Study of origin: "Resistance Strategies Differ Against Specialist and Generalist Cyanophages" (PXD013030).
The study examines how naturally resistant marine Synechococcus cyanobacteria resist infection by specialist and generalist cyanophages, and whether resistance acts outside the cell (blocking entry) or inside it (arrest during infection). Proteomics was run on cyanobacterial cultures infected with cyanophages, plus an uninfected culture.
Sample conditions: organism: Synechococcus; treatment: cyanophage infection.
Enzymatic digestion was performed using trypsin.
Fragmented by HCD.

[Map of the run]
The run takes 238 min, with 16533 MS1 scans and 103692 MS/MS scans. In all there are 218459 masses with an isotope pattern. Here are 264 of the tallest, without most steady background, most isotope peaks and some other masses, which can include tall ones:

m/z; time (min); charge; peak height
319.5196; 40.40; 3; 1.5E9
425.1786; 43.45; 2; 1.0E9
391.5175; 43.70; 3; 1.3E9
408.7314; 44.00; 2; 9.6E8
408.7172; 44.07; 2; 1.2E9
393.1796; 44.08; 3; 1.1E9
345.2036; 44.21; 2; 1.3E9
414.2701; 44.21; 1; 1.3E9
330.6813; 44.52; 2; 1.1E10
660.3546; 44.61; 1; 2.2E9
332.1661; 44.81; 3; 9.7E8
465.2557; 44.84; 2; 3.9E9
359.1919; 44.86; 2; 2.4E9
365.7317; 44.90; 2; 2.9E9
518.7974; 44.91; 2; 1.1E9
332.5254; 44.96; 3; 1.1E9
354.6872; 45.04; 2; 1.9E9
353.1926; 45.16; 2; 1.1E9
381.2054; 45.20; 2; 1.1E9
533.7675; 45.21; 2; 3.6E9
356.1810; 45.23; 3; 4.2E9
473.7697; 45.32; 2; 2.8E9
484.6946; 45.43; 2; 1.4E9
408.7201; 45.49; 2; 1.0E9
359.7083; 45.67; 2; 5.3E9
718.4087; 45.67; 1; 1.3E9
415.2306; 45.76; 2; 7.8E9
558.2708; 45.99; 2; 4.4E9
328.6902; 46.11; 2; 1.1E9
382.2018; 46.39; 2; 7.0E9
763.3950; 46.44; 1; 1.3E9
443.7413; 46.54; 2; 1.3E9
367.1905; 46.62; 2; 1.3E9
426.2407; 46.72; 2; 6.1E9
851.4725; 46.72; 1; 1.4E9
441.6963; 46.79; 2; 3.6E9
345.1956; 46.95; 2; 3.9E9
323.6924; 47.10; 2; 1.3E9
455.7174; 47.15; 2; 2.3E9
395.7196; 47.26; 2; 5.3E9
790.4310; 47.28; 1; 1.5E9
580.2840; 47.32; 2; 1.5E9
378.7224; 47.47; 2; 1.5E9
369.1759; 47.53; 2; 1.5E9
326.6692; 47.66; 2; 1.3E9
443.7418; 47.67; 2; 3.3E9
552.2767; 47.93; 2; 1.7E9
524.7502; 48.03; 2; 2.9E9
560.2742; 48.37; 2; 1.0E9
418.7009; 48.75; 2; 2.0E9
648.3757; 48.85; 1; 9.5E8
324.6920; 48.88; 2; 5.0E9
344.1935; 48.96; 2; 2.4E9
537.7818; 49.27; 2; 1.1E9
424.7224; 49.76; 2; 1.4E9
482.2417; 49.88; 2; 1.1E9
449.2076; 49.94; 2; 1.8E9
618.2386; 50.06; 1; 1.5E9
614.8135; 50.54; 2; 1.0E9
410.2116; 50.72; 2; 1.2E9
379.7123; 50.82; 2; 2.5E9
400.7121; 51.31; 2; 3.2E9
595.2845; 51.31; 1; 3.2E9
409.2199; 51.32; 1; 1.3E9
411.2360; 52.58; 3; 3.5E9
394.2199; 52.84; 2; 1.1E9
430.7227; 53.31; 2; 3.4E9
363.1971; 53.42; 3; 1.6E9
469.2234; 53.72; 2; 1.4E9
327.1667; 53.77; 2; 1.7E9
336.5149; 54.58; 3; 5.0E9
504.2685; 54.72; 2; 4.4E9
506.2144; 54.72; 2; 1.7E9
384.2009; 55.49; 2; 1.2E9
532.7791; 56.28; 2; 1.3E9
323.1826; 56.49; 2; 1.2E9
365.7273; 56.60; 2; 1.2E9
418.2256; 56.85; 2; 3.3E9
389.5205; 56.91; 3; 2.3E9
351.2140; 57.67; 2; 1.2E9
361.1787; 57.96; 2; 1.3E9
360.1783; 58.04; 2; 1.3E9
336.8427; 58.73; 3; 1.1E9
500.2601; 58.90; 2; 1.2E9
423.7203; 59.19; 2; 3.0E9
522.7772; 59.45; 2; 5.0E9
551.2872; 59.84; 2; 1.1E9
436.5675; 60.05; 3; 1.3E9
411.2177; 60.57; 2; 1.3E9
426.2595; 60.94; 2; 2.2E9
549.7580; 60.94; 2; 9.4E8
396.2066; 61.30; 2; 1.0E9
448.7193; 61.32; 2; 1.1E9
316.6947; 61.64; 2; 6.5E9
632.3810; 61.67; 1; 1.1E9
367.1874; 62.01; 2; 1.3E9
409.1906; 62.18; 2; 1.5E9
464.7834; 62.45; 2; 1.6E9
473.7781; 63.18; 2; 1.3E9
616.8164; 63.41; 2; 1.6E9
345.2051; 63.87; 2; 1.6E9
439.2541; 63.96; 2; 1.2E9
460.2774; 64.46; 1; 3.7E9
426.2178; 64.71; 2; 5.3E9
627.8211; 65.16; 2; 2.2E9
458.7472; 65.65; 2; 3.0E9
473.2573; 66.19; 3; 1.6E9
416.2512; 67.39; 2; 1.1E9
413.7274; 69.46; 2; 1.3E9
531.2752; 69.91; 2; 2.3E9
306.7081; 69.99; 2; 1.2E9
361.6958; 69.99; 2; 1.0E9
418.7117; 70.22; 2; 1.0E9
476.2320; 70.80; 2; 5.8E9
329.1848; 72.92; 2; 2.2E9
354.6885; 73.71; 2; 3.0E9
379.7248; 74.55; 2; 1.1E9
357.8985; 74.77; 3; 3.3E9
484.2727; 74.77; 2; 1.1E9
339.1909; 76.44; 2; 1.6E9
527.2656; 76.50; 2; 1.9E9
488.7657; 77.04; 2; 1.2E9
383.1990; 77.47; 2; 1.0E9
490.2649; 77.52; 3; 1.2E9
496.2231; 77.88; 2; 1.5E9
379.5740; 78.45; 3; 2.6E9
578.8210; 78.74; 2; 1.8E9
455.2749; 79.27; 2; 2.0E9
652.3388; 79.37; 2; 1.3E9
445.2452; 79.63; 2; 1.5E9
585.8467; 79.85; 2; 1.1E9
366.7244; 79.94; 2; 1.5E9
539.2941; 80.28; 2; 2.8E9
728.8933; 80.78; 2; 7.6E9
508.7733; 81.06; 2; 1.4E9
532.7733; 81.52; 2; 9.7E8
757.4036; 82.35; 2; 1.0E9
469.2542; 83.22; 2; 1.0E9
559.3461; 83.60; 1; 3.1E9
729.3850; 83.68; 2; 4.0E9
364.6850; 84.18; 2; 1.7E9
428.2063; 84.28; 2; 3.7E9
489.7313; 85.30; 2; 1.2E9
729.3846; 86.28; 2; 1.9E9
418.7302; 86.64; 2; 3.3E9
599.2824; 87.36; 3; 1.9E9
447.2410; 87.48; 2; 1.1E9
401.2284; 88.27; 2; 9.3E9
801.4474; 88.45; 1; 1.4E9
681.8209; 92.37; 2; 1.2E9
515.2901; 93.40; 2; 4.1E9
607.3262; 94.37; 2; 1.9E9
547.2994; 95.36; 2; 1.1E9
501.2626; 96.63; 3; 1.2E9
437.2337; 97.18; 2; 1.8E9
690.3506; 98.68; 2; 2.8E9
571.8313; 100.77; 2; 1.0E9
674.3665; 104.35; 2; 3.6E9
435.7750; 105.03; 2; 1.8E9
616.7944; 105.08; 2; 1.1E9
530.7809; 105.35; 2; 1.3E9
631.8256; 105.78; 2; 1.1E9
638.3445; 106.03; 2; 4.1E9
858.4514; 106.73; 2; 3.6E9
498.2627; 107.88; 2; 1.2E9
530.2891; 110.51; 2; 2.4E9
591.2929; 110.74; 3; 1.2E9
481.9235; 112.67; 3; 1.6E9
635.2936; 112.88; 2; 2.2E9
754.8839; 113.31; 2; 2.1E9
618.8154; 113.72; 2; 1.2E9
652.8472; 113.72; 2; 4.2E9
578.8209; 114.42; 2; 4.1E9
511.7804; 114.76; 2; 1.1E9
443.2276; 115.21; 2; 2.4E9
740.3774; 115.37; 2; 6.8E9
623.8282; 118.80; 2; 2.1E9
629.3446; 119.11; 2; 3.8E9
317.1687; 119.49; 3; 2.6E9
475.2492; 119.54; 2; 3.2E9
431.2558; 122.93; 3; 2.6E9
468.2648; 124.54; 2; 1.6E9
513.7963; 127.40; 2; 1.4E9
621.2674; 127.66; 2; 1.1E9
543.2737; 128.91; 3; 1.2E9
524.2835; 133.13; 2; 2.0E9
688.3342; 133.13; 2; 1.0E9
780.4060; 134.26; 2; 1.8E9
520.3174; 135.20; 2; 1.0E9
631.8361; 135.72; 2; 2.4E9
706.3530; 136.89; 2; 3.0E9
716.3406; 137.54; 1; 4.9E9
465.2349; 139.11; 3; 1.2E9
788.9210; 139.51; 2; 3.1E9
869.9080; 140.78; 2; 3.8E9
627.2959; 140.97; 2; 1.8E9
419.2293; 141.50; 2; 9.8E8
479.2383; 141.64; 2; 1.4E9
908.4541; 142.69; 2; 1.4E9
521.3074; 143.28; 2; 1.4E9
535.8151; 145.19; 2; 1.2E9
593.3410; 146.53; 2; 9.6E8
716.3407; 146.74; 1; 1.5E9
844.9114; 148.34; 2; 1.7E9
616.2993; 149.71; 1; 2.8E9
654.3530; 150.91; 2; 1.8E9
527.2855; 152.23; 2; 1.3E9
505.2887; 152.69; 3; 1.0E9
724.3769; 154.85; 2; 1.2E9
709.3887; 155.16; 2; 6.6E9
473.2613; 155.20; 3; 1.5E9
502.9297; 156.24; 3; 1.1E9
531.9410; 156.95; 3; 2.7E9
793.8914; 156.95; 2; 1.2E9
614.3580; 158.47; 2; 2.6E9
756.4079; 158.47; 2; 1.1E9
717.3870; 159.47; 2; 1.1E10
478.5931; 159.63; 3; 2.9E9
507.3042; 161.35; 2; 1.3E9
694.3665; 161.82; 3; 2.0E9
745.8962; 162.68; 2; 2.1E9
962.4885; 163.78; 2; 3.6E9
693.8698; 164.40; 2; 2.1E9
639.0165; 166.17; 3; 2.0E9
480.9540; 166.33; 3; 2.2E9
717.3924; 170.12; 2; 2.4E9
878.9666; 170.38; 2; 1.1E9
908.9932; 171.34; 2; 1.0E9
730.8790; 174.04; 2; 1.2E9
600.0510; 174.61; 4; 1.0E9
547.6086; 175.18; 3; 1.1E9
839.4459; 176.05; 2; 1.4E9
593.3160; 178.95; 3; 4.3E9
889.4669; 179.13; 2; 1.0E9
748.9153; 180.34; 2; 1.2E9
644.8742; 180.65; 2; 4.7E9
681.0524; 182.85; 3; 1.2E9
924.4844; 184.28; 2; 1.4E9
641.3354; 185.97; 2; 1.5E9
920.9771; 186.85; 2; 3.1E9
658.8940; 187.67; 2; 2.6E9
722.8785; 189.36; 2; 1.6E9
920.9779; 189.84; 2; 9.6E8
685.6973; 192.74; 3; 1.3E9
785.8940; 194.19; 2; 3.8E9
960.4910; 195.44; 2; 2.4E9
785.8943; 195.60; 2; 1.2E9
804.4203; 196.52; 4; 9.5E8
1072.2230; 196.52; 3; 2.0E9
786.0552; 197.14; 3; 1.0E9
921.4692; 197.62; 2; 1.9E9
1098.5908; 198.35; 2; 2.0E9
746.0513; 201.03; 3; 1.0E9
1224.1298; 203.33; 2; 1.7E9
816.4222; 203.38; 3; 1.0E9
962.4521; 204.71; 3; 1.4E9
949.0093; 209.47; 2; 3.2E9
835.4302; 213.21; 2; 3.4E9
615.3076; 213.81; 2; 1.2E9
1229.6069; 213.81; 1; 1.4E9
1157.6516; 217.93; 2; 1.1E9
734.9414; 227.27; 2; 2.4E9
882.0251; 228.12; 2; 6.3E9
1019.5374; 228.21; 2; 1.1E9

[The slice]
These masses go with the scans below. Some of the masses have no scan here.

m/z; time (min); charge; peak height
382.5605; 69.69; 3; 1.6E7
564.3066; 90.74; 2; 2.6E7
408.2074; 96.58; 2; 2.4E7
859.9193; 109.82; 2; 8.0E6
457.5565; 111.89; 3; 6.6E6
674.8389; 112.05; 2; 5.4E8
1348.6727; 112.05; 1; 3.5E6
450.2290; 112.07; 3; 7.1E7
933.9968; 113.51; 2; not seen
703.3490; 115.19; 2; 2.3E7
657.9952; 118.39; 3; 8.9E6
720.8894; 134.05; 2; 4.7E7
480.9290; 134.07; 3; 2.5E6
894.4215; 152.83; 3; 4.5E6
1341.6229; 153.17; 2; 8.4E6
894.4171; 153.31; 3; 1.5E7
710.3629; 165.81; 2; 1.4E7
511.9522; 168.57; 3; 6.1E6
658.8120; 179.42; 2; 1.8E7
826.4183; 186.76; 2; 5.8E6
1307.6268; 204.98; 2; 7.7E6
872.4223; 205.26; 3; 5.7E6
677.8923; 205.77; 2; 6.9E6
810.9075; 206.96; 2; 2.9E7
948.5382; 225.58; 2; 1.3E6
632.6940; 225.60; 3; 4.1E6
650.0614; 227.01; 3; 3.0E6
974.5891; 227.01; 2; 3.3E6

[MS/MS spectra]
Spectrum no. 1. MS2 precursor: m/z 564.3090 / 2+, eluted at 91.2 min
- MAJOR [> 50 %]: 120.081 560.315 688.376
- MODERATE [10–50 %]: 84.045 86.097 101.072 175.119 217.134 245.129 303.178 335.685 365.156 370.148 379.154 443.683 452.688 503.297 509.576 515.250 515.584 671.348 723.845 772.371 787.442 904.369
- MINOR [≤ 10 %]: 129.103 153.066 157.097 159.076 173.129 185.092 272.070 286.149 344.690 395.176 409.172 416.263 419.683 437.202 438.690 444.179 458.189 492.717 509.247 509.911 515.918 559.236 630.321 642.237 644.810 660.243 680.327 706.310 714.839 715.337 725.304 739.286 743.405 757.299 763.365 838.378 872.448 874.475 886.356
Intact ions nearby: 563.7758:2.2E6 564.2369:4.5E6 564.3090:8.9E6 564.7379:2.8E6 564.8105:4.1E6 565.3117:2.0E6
Fragment ions: 175.119 -> y1+, 630.321 -> y5+, 743.405 -> y6+, 872.448 -> y7+, 157.097 -> b2+, 129.103 -> a2+, 84.045 -> immonium E-H2O, 86.097 -> immonium L/I, 101.072 -> immonium Q
Peptide: VGVEIQETPR
Estimated probability: 90%

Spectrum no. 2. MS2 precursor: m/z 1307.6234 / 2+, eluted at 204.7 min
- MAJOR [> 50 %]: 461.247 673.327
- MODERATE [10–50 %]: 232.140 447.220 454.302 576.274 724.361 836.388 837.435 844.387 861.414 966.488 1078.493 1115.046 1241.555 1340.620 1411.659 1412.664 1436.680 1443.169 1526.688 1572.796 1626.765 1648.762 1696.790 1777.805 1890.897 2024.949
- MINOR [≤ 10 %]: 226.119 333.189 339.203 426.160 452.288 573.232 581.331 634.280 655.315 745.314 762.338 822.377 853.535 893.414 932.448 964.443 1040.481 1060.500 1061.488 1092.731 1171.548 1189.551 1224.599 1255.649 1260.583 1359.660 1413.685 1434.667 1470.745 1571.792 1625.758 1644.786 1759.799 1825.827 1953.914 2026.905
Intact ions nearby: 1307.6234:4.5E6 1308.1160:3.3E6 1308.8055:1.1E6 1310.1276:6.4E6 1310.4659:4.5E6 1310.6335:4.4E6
Fragment ions: 232.140 -> y2+, 822.377 -> y7+, 893.414 -> y8+, 1040.481 -> y9+, 1224.599 -> y11+, 1436.680 -> y13+, 1648.762 -> y15+, 1777.805 -> y16+, 1890.897 -> y17+, 1115.046 -> y20++, 724.361 -> b7+, 966.488 -> b9+, 1759.799 -> y16-H2O+, 339.203 -> internal PQL, 452.288 -> internal PQLI, 581.331 -> internal PQLIE
Peptide: AGEQPQLIEPDPDLAFATTWSDGR
Estimated probability: 90%

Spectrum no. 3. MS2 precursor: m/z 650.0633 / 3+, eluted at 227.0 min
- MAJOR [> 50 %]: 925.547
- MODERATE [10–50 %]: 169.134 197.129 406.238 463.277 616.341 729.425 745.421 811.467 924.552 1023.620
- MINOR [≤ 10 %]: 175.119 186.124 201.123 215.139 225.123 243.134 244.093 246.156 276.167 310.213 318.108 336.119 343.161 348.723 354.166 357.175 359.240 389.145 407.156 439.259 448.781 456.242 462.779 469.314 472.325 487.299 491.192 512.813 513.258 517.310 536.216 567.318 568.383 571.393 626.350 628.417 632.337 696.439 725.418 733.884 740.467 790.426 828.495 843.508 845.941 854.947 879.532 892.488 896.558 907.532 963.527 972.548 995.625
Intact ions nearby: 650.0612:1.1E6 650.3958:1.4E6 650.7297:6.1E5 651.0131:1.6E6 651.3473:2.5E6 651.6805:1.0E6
Fragment ions: 175.119 -> y1+, 246.156 -> y2+, 828.495 -> y7+, 925.547 -> y8+, 463.277 -> y8++, 512.813 -> y9++, 469.314 -> b4+, 568.383 -> b5+, 696.439 -> b6+, 348.723 -> b6++, 811.467 -> b7+, 406.238 -> b7++, 924.552 -> b8+, 462.779 -> b8++, 1023.620 -> b9+, 907.532 -> b8-NH3+, 896.558 -> a8+, 995.625 -> a9+, 169.134 -> internal VP-CO, 197.129 -> internal VP, 244.093 -> internal QD, 310.213 -> internal LVP, 343.161 -> internal VQD, 357.175 -> internal QDL
Peptide: KINLVQDLVPILEQVAR
Estimated probability: 90%
Probably co-isolated: EIELEDHIENTGVALIR [z=3] - 243.134 -> b2+, 472.325 -> y4+, 571.393 -> y5+, 628.417 -> y6+, 843.508 -> y8+, 972.548 -> y9+

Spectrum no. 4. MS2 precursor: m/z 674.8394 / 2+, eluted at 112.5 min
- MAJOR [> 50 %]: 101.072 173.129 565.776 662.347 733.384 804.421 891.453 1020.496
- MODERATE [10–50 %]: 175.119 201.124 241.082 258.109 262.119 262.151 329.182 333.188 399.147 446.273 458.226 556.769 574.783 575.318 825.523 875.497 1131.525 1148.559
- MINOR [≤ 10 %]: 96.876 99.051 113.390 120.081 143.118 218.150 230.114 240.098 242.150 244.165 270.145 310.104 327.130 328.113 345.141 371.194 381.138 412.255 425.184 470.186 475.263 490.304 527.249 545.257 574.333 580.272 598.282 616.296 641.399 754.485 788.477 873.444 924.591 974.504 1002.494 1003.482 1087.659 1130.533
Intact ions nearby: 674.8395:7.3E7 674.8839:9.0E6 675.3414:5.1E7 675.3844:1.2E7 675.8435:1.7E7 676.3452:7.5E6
Fragment ions: 175.119 -> y1+, 262.151 -> y2+, 333.188 -> y3+, 446.273 -> y4+, 575.318 -> y5+, 662.347 -> y6+, 733.384 -> y7+, 804.421 -> y8+, 891.453 -> y9+, 1020.496 -> y10+, 1148.559 -> y11+, 574.783 -> y11++, 201.124 -> b2+, 329.182 -> b3+, 458.226 -> b4+, 545.257 -> b5+, 616.296 -> b6+, 873.444 -> y9-H2O+, 1002.494 -> y10-H2O+, 1131.525 -> y11-NH3+, 565.776 -> y11-H2O++, 527.249 -> b5-H2O+, 598.282 -> b6-H2O+, 173.129 -> a2+, 230.114 -> internal SAA, 240.098 -> internal QE-H2O, 242.150 -> internal LQ, 258.109 -> internal QE, 327.130 -> internal QES-H2O, 345.141 -> internal QES, 371.194 -> internal LQE, 101.072 -> immonium Q
Peptide: SLQESAASELASR
Estimated probability: 99%

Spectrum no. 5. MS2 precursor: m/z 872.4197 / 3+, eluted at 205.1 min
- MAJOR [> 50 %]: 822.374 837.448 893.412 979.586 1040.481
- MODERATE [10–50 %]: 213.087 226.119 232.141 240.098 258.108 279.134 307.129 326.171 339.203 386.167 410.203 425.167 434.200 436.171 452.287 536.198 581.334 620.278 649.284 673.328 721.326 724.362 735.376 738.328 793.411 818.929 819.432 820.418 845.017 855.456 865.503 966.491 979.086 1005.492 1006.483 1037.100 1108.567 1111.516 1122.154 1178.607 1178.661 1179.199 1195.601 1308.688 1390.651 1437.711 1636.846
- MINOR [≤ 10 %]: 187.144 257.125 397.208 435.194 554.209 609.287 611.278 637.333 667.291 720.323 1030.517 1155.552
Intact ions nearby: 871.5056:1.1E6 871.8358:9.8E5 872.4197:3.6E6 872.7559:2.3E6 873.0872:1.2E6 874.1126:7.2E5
Fragment ions: 232.141 -> y2+, 434.200 -> y4+, 620.278 -> y5+, 721.326 -> y6+, 822.374 -> y7+, 893.412 -> y8+, 1040.481 -> y9+, 1111.516 -> y10+, 258.108 -> b3+, 386.167 -> b4+, 611.278 -> b6+, 724.362 -> b7+, 837.448 -> b8+, 966.491 -> b9+, 1390.651 -> b13+, 240.098 -> b3-H2O+, 819.432 -> b8-H2O+, 820.418 -> b8-NH3+, 213.087 -> internal PD, 226.119 -> internal QP, 326.171 -> internal PDL, 339.203 -> internal PQL, 397.208 -> internal PDLA, 425.167 -> internal PDPD, 452.287 -> internal PQLI, 581.334 -> internal PQLIE, 609.287 -> internal PDPDLA
Peptide: AGEQPQLIEPDPDLAFATTWSDGR via the M+1 peak
Estimated probability: 99%

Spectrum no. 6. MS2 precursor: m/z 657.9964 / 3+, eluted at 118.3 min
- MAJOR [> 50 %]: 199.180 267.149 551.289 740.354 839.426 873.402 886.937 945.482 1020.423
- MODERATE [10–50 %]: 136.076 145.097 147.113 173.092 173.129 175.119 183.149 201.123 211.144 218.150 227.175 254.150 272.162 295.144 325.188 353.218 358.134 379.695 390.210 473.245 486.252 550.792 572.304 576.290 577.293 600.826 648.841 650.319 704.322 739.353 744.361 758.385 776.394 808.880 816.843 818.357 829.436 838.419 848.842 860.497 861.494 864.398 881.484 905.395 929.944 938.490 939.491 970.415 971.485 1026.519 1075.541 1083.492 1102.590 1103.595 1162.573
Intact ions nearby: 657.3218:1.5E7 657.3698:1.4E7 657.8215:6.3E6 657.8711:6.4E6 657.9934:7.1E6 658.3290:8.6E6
Fragment ions: -
Peptide: unknown

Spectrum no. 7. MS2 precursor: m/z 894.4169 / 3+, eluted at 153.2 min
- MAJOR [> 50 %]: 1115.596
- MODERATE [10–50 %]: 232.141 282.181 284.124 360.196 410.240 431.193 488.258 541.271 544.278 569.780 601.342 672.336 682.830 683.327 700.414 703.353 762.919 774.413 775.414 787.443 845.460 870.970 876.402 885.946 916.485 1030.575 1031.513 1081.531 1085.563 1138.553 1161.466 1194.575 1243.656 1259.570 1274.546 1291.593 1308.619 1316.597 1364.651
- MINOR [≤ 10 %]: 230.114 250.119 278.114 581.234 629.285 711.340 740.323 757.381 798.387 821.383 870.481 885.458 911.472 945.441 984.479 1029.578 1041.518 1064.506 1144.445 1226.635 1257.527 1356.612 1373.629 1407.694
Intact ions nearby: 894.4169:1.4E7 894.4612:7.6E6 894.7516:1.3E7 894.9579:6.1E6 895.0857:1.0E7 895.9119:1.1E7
Fragment ions: 232.141 -> y2+, 360.196 -> y3+, 488.258 -> y4+, 601.342 -> y5+, 700.414 -> y6+, 787.443 -> y7+, 916.485 -> y8+, 1031.513 -> y9+, 1194.575 -> y10+, 1308.619 -> y11+, 1407.694 -> y12+, 230.114 -> b2+, 629.285 -> b6+, 1161.466 -> b11+, 1274.546 -> b12+, 1373.629 -> b13+, 1291.593 -> y11-NH3+, 740.323 -> b7-NH3+, 1144.445 -> b11-NH3+, 1257.527 -> b12-NH3+
Peptide: QTSPTNQDSSDLVNYDESVLQQGR
Estimated probability: 99%

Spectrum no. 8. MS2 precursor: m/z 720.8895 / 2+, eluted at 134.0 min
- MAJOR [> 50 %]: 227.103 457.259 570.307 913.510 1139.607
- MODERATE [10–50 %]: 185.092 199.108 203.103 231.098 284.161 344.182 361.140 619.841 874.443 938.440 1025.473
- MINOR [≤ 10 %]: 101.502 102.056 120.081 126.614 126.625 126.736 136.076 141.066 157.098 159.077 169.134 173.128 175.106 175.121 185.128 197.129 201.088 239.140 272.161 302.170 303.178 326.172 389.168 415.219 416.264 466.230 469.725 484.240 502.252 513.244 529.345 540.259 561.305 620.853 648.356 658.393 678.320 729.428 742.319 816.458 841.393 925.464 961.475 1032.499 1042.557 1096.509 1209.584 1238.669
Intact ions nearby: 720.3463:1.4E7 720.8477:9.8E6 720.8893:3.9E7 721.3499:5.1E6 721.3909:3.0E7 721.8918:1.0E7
Fragment ions: 175.121 -> y1+, 303.178 -> y2+, 416.264 -> y3+, 529.345 -> y4+, 658.393 -> y5+, 729.428 -> y6+, 816.458 -> y7+, 913.510 -> y8+, 457.259 -> y8++, 1042.557 -> y9+, 1139.607 -> y10+, 570.307 -> y10++, 1238.669 -> y11+, 619.841 -> y11++, 203.103 -> b2+, 302.170 -> b3+, 561.305 -> y10-H2O++, 185.092 -> b2-H2O+, 284.161 -> b3-H2O+, 175.106 -> a2+, 141.066 -> internal SA-H2O, 159.077 -> internal SA, 169.134 -> internal VP-CO, 197.129 -> internal VP, 199.108 -> internal PE-CO, 201.088 -> internal AE, 227.103 -> internal PE, 326.172 -> internal VPE, 102.056 -> immonium E
Peptide: TTVPEPSAELLQR
Estimated probability: 99%

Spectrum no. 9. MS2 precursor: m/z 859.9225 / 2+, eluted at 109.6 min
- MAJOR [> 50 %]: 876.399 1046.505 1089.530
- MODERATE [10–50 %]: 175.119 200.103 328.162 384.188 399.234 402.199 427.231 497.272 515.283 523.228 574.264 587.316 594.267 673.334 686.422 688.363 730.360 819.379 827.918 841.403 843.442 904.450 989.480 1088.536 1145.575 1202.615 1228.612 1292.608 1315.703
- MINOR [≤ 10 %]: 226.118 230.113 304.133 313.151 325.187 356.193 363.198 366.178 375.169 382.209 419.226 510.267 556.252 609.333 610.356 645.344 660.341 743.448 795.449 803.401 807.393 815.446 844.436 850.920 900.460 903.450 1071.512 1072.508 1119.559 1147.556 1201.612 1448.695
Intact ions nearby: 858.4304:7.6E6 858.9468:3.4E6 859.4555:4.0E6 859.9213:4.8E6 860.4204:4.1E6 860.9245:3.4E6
Fragment ions: 175.119 -> y1+, 363.198 -> y3+, 523.228 -> y4+, 594.267 -> y5+, 819.379 -> y8+, 876.399 -> y9+, 989.480 -> y10+, 1046.505 -> y11+, 1145.575 -> y12+, 1292.608 -> y13+, 1448.695 -> y15+, 200.103 -> b3+, 328.162 -> b5+, 427.231 -> b6+, 574.264 -> b7+, 673.334 -> b8+, 730.360 -> b9+, 843.442 -> b10+, 900.460 -> b11+, 1228.612 -> y13-CH4SO+, 510.267 -> b7-CH4SO+, 556.252 -> b7-H2O+, 609.333 -> b8-CH4SO+, 399.234 -> a6+, 645.344 -> a8+, 815.446 -> a10+, 827.918 -> prec-CH4SO++, 850.920 -> prec-H2O++, 226.118 -> internal PGA, 304.133 -> internal GVM(+15.99), 325.187 -> internal GIGP, 375.169 -> internal AGVM(+15.99)
Peptide: AGAAGVM(+15.99)VGIGPGAAC(+57.02)TSR
Estimated probability: 99%
Probably co-isolated: SAATALIGQTNTPASGGAK [z=2] - 230.113 -> b3+, 402.199 -> b5+, 419.226 -> y5+, 515.283 -> b6+, 587.316 -> y7+, 688.363 -> y8+, 903.450 -> y10+, 1088.536 -> y12+, 1201.612 -> y13+

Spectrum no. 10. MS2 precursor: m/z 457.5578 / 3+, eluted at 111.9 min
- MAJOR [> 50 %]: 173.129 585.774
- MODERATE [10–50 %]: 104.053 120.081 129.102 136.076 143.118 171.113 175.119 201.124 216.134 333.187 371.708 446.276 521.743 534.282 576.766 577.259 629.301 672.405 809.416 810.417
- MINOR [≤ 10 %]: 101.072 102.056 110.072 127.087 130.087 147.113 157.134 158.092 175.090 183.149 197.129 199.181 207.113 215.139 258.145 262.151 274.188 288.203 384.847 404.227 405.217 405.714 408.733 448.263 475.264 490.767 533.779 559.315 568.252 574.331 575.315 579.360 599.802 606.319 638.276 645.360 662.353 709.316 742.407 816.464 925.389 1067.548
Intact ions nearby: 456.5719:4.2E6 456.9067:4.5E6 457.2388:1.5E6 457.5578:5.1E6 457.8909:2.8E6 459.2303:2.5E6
Against scan 4, the neutral mass is about 21.99 Da heavier. The peaks in common include scan 4's b2+, y1+, y2+, y3+, y4+, y5+ and y6+. Moved by the same mass, divided by the ion's charge: that scan's b6+ to 638.276, y11++ to 585.774.
Fragment ions: 175.119 -> y1+, 262.151 -> y2+, 333.187 -> y3+, 446.276 -> y4+, 575.315 -> y5+, 662.353 -> y6+, 521.743 -> y10++, 585.774 -> y11++, 201.124 -> b2+, 638.276 -> b6+, 709.316 -> b7+, 925.389 -> b9+, 158.092 -> y1-NH3+, 576.766 -> y11-H2O++, 577.259 -> y11-NH3++, 173.129 -> a2+, 101.072 -> immonium Q, 102.056 -> immonium E
Peptide: SLQESAASELASR with a sodium ion in place of a proton (+21.982 Da); the site is not settled
Estimated probability: 90%

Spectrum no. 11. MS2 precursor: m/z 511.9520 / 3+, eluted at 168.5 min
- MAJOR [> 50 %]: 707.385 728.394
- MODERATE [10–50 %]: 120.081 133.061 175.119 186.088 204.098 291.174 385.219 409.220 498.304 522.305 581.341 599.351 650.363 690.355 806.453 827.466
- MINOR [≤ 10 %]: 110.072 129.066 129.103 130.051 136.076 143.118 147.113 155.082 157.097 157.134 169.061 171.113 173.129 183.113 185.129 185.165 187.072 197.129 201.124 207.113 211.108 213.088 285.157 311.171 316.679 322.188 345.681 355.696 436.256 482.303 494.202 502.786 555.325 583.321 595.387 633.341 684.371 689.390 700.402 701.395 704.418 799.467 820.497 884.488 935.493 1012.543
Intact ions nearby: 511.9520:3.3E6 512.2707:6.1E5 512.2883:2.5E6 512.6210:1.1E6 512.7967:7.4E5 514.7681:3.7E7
Fragment ions: 175.119 -> y1+, 322.188 -> y2+, 409.220 -> y3+, 522.305 -> y4+, 650.363 -> y5+, 707.385 -> y6+, 806.453 -> y7+, 935.493 -> y8+, 385.219 -> b3+, 498.304 -> b4+, 599.351 -> b5+, 728.394 -> b6+, 827.466 -> b7+, 884.488 -> b8+, 1012.543 -> b9+, 633.341 -> y5-NH3+, 316.679 -> y5-H2O++, 690.355 -> y6-NH3+, 345.681 -> y6-NH3++, 581.341 -> b5-H2O+, 291.174 -> b5-H2O++, 355.696 -> b6-H2O++, 700.402 -> a6+, 799.467 -> a7+, 129.103 -> internal VG-CO, 157.097 -> internal VG, 173.129 -> internal LS-CO, 183.113 -> internal LS-H2O, 186.088 -> internal GQ, 201.124 -> internal LS, 285.157 -> internal VGQ, 120.081 -> immonium F
Peptide: RLDLTEVGQLSFR
Estimated probability: 99%

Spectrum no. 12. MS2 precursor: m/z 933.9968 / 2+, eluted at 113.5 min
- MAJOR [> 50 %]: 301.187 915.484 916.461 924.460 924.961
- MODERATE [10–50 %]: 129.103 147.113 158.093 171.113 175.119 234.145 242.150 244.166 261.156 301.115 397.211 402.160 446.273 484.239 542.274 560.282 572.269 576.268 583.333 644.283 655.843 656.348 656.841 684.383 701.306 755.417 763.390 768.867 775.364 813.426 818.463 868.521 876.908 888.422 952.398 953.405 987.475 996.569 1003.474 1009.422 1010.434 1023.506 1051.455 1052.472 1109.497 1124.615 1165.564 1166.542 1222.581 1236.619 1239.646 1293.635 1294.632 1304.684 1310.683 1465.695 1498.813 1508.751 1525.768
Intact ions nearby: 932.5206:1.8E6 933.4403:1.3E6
Fragment ions: 175.119 -> y1+, 446.273 -> y4+, 583.333 -> y5+, 684.383 -> y6+, 755.417 -> y7+, 996.569 -> y9+, 1124.615 -> y10+, 1239.646 -> y11+, 1310.683 -> y12+, 655.843 -> y12++, 1525.768 -> y14+, 763.390 -> y14++, 171.113 -> b2+, 242.150 -> b3+, 158.093 -> y1-NH3+, 1508.751 -> y14-NH3+, 402.160 -> internal SQAD, 656.348 -> y12++ isotope
Peptide: GLAVSQADQQLATHTAVR via the M+1 peak
Estimated probability: 99%

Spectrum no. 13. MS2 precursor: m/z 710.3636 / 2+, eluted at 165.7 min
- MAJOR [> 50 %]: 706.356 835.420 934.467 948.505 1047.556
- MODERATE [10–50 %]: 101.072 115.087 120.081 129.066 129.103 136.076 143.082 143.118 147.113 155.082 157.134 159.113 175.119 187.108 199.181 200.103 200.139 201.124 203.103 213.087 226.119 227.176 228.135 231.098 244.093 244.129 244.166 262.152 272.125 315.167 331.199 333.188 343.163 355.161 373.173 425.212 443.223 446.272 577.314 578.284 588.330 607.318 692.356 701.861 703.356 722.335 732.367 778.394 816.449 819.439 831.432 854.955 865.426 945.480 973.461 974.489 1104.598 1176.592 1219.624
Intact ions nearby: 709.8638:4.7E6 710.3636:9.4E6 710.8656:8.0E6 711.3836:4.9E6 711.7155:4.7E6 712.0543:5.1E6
Fragment ions: 175.119 -> y1+, 262.152 -> y2+, 333.188 -> y3+, 446.272 -> y4+, 577.314 -> y5+, 706.356 -> y6+, 819.439 -> y7+, 934.467 -> y8+, 1047.556 -> y9+, 1176.592 -> y10+, 143.082 -> b2+, 244.129 -> b3+, 373.173 -> b4+, 226.119 -> b3-H2O+, 355.161 -> b4-H2O+, 115.087 -> a2+
Peptide: AATELDLEMIASR
Estimated probability: 99%

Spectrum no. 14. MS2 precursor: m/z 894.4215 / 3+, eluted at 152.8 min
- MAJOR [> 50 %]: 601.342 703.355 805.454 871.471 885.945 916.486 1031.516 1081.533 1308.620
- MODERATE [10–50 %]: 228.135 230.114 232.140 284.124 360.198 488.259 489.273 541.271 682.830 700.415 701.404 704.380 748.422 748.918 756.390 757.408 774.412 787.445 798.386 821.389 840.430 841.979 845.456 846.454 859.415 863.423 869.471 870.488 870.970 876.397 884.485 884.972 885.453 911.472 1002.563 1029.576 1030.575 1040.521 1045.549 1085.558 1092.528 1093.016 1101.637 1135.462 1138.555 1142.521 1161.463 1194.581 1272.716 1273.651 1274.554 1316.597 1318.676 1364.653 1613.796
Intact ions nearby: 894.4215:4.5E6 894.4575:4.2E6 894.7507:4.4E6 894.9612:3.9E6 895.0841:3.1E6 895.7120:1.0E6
The same precursor as scan 7 and at about the same time. Recurring here: scan 7's y4+, y5+, y6+, y7+, y8+, y9+, y10+ and y11+.
Fragment ions: 232.140 -> y2+, 360.198 -> y3+, 488.259 -> y4+, 601.342 -> y5+, 700.415 -> y6+, 787.445 -> y7+, 916.486 -> y8+, 1031.516 -> y9+, 1194.581 -> y10+, 1308.620 -> y11+, 230.114 -> b2+, 1161.463 -> b11+, 1274.554 -> b12+
Peptide: QTSPTNQDSSDLVNYDESVLQQGR
Estimated probability: 90%

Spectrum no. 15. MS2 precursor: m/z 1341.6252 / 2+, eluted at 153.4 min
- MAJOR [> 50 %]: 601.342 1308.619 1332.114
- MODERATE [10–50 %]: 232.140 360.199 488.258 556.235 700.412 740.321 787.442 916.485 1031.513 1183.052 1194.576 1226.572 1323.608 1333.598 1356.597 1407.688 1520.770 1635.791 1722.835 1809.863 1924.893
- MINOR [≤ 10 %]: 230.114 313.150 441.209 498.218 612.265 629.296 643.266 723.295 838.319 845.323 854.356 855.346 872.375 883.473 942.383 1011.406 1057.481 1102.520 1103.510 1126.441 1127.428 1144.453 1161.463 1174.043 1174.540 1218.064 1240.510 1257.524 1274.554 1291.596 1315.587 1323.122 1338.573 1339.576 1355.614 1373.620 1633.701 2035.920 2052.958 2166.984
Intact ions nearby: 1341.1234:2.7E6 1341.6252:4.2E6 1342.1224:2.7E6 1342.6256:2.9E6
Fragment ions: 232.140 -> y2+, 360.199 -> y3+, 488.258 -> y4+, 601.342 -> y5+, 700.412 -> y6+, 787.442 -> y7+, 916.485 -> y8+, 1031.513 -> y9+, 1194.576 -> y10+, 1308.619 -> y11+, 1407.688 -> y12+, 1520.770 -> y13+, 1635.791 -> y14+, 1722.835 -> y15+, 1809.863 -> y16+, 1924.893 -> y17+, 2052.958 -> y18+, 2166.984 -> y19+, 1183.052 -> y21++, 1226.572 -> y22++, 230.114 -> b2+, 629.296 -> b6+, 872.375 -> b8+, 1161.463 -> b11+, 1274.554 -> b12+, 1373.620 -> b13+, 1291.596 -> y11-NH3+, 2035.920 -> y18-NH3+, 1174.043 -> y21-H2O++, 1174.540 -> y21-NH3++, 498.218 -> b5-NH3+, 612.265 -> b6-NH3+, 740.321 -> b7-NH3+, 855.346 -> b8-NH3+, 942.383 -> b9-NH3+, 1257.524 -> b12-NH3+, 1355.614 -> b13-H2O+, 1356.597 -> b13-NH3+, 1633.701 -> b15-NH3+, 1332.114 -> prec-H2O++, 313.150 -> internal PTN, 441.209 -> internal PTNQ, 556.235 -> internal PTNQD, 643.266 -> internal PTNQDS
Peptide: QTSPTNQDSSDLVNYDESVLQQGR via the M+1 peak
Estimated probability: 99%

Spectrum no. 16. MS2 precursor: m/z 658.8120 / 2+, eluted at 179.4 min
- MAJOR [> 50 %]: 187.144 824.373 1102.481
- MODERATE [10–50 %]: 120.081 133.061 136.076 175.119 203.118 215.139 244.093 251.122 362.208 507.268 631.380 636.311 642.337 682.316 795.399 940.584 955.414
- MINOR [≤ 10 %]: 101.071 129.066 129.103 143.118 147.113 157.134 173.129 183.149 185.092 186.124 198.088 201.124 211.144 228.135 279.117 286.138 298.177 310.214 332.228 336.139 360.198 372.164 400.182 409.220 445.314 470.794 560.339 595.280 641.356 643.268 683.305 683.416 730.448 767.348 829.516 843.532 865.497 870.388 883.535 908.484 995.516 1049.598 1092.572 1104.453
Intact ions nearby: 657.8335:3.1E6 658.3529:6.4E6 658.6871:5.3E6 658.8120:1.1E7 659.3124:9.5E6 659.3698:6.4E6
Fragment ions: 175.119 -> y1+, 360.198 -> y3+, 507.268 -> y4+, 636.311 -> y5+, 767.348 -> y6+, 824.373 -> y7+, 955.414 -> y8+, 1102.481 -> y9+, 215.139 -> b2+, 362.208 -> b3+, 187.144 -> a2+, 251.122 -> internal FM-CO, 279.117 -> internal FM, 336.139 -> internal FMG, 101.071 -> immonium Q, 120.081 -> immonium F
Peptide: TIFMGMEFGQR
Estimated probability: 99%

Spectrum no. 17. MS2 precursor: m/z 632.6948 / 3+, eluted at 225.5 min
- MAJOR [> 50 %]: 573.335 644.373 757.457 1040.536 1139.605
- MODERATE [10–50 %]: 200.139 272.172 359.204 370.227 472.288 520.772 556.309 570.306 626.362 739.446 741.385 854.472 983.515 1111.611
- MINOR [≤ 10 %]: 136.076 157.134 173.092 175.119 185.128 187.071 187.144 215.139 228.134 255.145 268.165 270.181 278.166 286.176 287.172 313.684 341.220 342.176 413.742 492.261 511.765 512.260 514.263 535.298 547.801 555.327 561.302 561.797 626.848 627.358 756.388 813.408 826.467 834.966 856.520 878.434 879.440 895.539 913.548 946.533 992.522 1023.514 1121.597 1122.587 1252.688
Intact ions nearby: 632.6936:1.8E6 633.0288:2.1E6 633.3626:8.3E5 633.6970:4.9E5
Fragment ions: 175.119 -> y1+, 272.172 -> y2+, 359.204 -> y3+, 472.288 -> y4+, 573.335 -> y5+, 287.172 -> y5++, 644.373 -> y6+, 757.457 -> y7+, 856.520 -> y8+, 913.548 -> y9+, 834.966 -> y15++, 228.134 -> b2+, 341.220 -> b3+, 626.362 -> b5+, 313.684 -> b5++, 741.385 -> b6+, 854.472 -> b7+, 983.515 -> b8+, 492.261 -> b8++, 1040.536 -> b9+, 520.772 -> b9++, 1139.605 -> b10+, 570.306 -> b10++, 1252.688 -> b11+, 626.848 -> b11++, 255.145 -> y2-NH3+, 342.176 -> y3-NH3+, 555.327 -> y5-H2O+, 556.309 -> y5-NH3+, 278.166 -> y5-H2O++, 739.446 -> y7-H2O+, 370.227 -> y7-H2O++, 895.539 -> y9-H2O+, 1023.514 -> b9-NH3+, 511.765 -> b9-H2O++, 512.260 -> b9-NH3++, 1121.597 -> b10-H2O+, 1122.587 -> b10-NH3+, 561.302 -> b10-H2O++, 561.797 -> b10-NH3++, 200.139 -> a2+, 1111.611 -> a10+, 157.134 -> internal LA-CO, 173.092 -> internal AT, 185.128 -> internal LA, 187.071 -> internal EG, 187.144 -> internal TL-CO, 215.139 -> internal TL, 268.165 -> internal LAT-H2O, 270.181 -> internal GVL, 286.176 -> internal LAT, 514.263 -> internal LRED
Peptide: NLLREDLEGVLATLSPR
Estimated probability: 90%

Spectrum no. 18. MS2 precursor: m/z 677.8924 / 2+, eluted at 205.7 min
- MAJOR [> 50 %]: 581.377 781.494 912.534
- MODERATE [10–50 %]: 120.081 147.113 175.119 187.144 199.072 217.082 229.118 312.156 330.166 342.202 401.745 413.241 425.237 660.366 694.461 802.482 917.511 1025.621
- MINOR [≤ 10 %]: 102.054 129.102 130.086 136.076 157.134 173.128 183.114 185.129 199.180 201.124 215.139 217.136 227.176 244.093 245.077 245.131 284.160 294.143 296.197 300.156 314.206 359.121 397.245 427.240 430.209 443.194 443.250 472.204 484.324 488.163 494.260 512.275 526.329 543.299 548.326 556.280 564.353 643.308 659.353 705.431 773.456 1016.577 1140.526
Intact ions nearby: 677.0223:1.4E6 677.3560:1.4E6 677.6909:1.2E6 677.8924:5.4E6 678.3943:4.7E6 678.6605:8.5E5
Fragment ions: 175.119 -> y1+, 484.324 -> y4+, 581.377 -> y5+, 694.461 -> y6+, 781.494 -> y7+, 912.534 -> y8+, 1025.621 -> y9+, 217.082 -> b2+, 330.166 -> b3+, 443.250 -> b4+, 564.353 -> y5-NH3+, 199.072 -> b2-H2O+, 312.156 -> b3-H2O+, 425.237 -> b4-H2O+, 556.280 -> b5-H2O+, 643.308 -> b6-H2O+, 102.054 -> a1+, 173.128 -> internal SI-CO, 183.114 -> internal SI-H2O, 199.180 -> internal IL-CO, 201.124 -> internal SI, 217.136 -> internal LM-CO, 227.176 -> internal IL, 245.131 -> internal LM, 296.197 -> internal SIL-H2O, 314.206 -> internal SIL
Peptide: ESILMSLPPLVR
Estimated probability: 99%

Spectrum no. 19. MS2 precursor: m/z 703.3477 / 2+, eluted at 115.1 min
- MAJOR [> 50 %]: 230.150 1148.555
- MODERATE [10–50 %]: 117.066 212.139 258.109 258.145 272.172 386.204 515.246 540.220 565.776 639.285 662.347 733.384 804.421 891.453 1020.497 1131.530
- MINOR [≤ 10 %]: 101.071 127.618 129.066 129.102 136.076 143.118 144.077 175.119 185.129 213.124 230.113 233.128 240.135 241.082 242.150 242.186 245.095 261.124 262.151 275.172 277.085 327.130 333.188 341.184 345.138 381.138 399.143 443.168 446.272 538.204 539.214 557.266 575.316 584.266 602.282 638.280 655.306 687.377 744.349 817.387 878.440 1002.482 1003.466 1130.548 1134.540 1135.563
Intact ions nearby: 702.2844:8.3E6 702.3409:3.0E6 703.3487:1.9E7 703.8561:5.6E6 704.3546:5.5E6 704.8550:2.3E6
Relative to scan 4, this peptide measures about 57.02 Da heavier. The peaks in common include that scan's y4+, y5+, y6+, y7+, y8+, y9+, y10+ and y11+. Shifted by that mass: scan 4's b2+ to 258.145, b3+ to 386.204, b4+ to 515.246, b5+ to 602.282.
Fragment ions: 175.119 -> y1+, 262.151 -> y2+, 333.188 -> y3+, 446.272 -> y4+, 575.316 -> y5+, 662.347 -> y6+, 733.384 -> y7+, 804.421 -> y8+, 891.453 -> y9+, 1020.497 -> y10+, 1148.555 -> y11+, 258.145 -> b2+, 386.204 -> b3+, 515.246 -> b4+, 602.282 -> b5+, 744.349 -> b7+, 1002.482 -> y10-H2O+, 1003.466 -> y10-NH3+, 1130.548 -> y11-H2O+, 1131.530 -> y11-NH3+, 565.776 -> y11-H2O++, 240.135 -> b2-H2O+, 584.266 -> b5-H2O+, 655.306 -> b6-H2O+, 117.066 -> a1+, 230.150 -> a2+, 185.129 -> internal LA, 230.113 -> internal SAA, 242.150 -> internal LQ, 258.109 -> internal QE, 327.130 -> internal QES-H2O, 345.138 -> internal QES, 101.071 -> immonium Q
Peptide: (+57.02)-SLQESAASELASR
Estimated probability: 65%

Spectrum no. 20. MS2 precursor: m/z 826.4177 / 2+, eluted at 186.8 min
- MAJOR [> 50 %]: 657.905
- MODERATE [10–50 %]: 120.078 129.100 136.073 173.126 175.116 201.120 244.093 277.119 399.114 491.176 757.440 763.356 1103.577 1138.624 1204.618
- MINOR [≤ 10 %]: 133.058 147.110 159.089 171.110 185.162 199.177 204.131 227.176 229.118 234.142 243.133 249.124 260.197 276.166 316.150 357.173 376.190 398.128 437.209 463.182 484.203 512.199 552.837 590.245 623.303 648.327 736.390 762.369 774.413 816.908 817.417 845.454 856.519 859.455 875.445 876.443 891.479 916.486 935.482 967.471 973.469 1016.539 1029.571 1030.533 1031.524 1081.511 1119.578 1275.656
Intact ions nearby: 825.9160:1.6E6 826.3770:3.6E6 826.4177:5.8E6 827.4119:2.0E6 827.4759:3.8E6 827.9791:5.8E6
Fragment ions: 757.440 -> y7+, 1016.539 -> y9+, 1103.577 -> y10+, 1204.618 -> y11+, 1275.656 -> y12+, 277.119 -> b2+, 376.190 -> b3+, 249.124 -> a2+
Peptide: FEVATSC(+57.02)VPLMAGLR via the M+1 peak
Estimated probability: 90%

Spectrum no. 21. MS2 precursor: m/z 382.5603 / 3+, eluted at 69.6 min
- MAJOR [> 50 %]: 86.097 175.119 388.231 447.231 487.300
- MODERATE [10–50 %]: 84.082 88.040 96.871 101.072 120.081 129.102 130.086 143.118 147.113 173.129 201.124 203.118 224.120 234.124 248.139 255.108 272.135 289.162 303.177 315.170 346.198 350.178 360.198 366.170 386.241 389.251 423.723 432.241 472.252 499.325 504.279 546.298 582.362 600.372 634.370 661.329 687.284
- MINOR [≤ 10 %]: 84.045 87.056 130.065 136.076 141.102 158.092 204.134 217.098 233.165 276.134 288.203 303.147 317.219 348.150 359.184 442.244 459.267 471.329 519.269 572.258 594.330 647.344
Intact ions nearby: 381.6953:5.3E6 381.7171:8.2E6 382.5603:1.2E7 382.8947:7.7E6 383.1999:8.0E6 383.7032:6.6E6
Fragment ions: 175.119 -> y1+, 303.177 -> y3+, 360.198 -> y4+, 447.231 -> y5+, 224.120 -> y5++, 546.298 -> y6+, 647.344 -> y7+, 386.241 -> b4+, 499.325 -> b5+, 600.372 -> b6+, 158.092 -> y1-NH3+, 315.170 -> y7-H2O++, 582.362 -> b6-H2O+, 442.244 -> b10-NH3++, 471.329 -> a5+, 84.082 -> immonium K-NH3, 86.097 -> immonium L/I
Peptide: KGSLITVSGGAR
Estimated probability: 99%

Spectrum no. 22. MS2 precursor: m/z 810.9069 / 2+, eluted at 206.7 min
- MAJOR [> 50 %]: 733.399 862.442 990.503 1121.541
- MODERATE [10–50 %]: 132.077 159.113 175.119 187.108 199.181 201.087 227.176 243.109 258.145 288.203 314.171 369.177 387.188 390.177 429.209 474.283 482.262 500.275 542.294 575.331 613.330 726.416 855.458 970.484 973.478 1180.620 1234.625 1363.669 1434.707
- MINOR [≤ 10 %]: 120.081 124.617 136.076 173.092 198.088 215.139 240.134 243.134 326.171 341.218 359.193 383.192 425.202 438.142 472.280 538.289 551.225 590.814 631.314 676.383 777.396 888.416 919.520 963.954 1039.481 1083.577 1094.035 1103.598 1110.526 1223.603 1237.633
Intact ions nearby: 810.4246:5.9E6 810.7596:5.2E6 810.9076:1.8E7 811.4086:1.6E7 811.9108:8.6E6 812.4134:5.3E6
Fragment ions: 175.119 -> y1+, 288.203 -> y2+, 474.283 -> y3+, 575.331 -> y4+, 676.383 -> y5+, 733.399 -> y6+, 862.442 -> y7+, 990.503 -> y8+, 1121.541 -> y9+, 1234.625 -> y10+, 1363.669 -> y11+, 1434.707 -> y12+, 187.108 -> b2+, 258.145 -> b3+, 387.188 -> b4+, 500.275 -> b5+, 631.314 -> b6+, 888.416 -> b8+, 973.478 -> y8-NH3+, 240.134 -> b3-H2O+, 369.177 -> b4-H2O+, 482.262 -> b5-H2O+, 159.113 -> a2+, 359.193 -> a4+, 472.280 -> a5+, 173.092 -> internal AE-CO, 201.087 -> internal AE, 215.139 -> internal EL-CO, 243.134 -> internal EL, 314.171 -> internal AEL
Peptide: SVAELMQEGTTWLR
Estimated probability: 99%

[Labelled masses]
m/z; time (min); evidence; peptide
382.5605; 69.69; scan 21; KGSLITVSGGAR
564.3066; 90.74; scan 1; VGVEIQETPR
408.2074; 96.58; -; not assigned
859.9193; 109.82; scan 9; AGAAGVM(+15.99)VGIGPGAAC(+57.02)TSR
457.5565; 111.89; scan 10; SLQESAASELASR and a sodium ion in place of a proton (+21.982 Da), position not fixed by the fragments
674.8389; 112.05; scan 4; SLQESAASELASR
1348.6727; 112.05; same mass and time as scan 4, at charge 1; SLQESAASELASR
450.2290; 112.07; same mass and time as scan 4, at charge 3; SLQESAASELASR
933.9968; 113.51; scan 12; GLAVSQADQQLATHTAVR via the M+1 peak
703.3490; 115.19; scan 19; (+57.02)-SLQESAASELASR (uncertain)
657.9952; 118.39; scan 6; not assigned
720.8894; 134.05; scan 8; TTVPEPSAELLQR
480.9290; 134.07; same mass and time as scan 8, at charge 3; TTVPEPSAELLQR
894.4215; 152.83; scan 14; QTSPTNQDSSDLVNYDESVLQQGR
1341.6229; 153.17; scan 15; QTSPTNQDSSDLVNYDESVLQQGR via the M+1 peak
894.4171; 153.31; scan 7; QTSPTNQDSSDLVNYDESVLQQGR
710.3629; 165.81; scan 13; AATELDLEMIASR
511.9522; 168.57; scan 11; RLDLTEVGQLSFR
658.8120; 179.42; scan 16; TIFMGMEFGQR
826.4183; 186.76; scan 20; FEVATSC(+57.02)VPLMAGLR via the M+1 peak
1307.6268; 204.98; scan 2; AGEQPQLIEPDPDLAFATTWSDGR
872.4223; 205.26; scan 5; AGEQPQLIEPDPDLAFATTWSDGR via the M+1 peak
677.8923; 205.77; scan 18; ESILMSLPPLVR
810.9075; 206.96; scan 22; SVAELMQEGTTWLR
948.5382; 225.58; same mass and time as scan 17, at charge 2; NLLREDLEGVLATLSPR
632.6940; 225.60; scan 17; NLLREDLEGVLATLSPR
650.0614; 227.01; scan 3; KINLVQDLVPILEQVAR
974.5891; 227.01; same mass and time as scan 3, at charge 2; KINLVQDLVPILEQVAR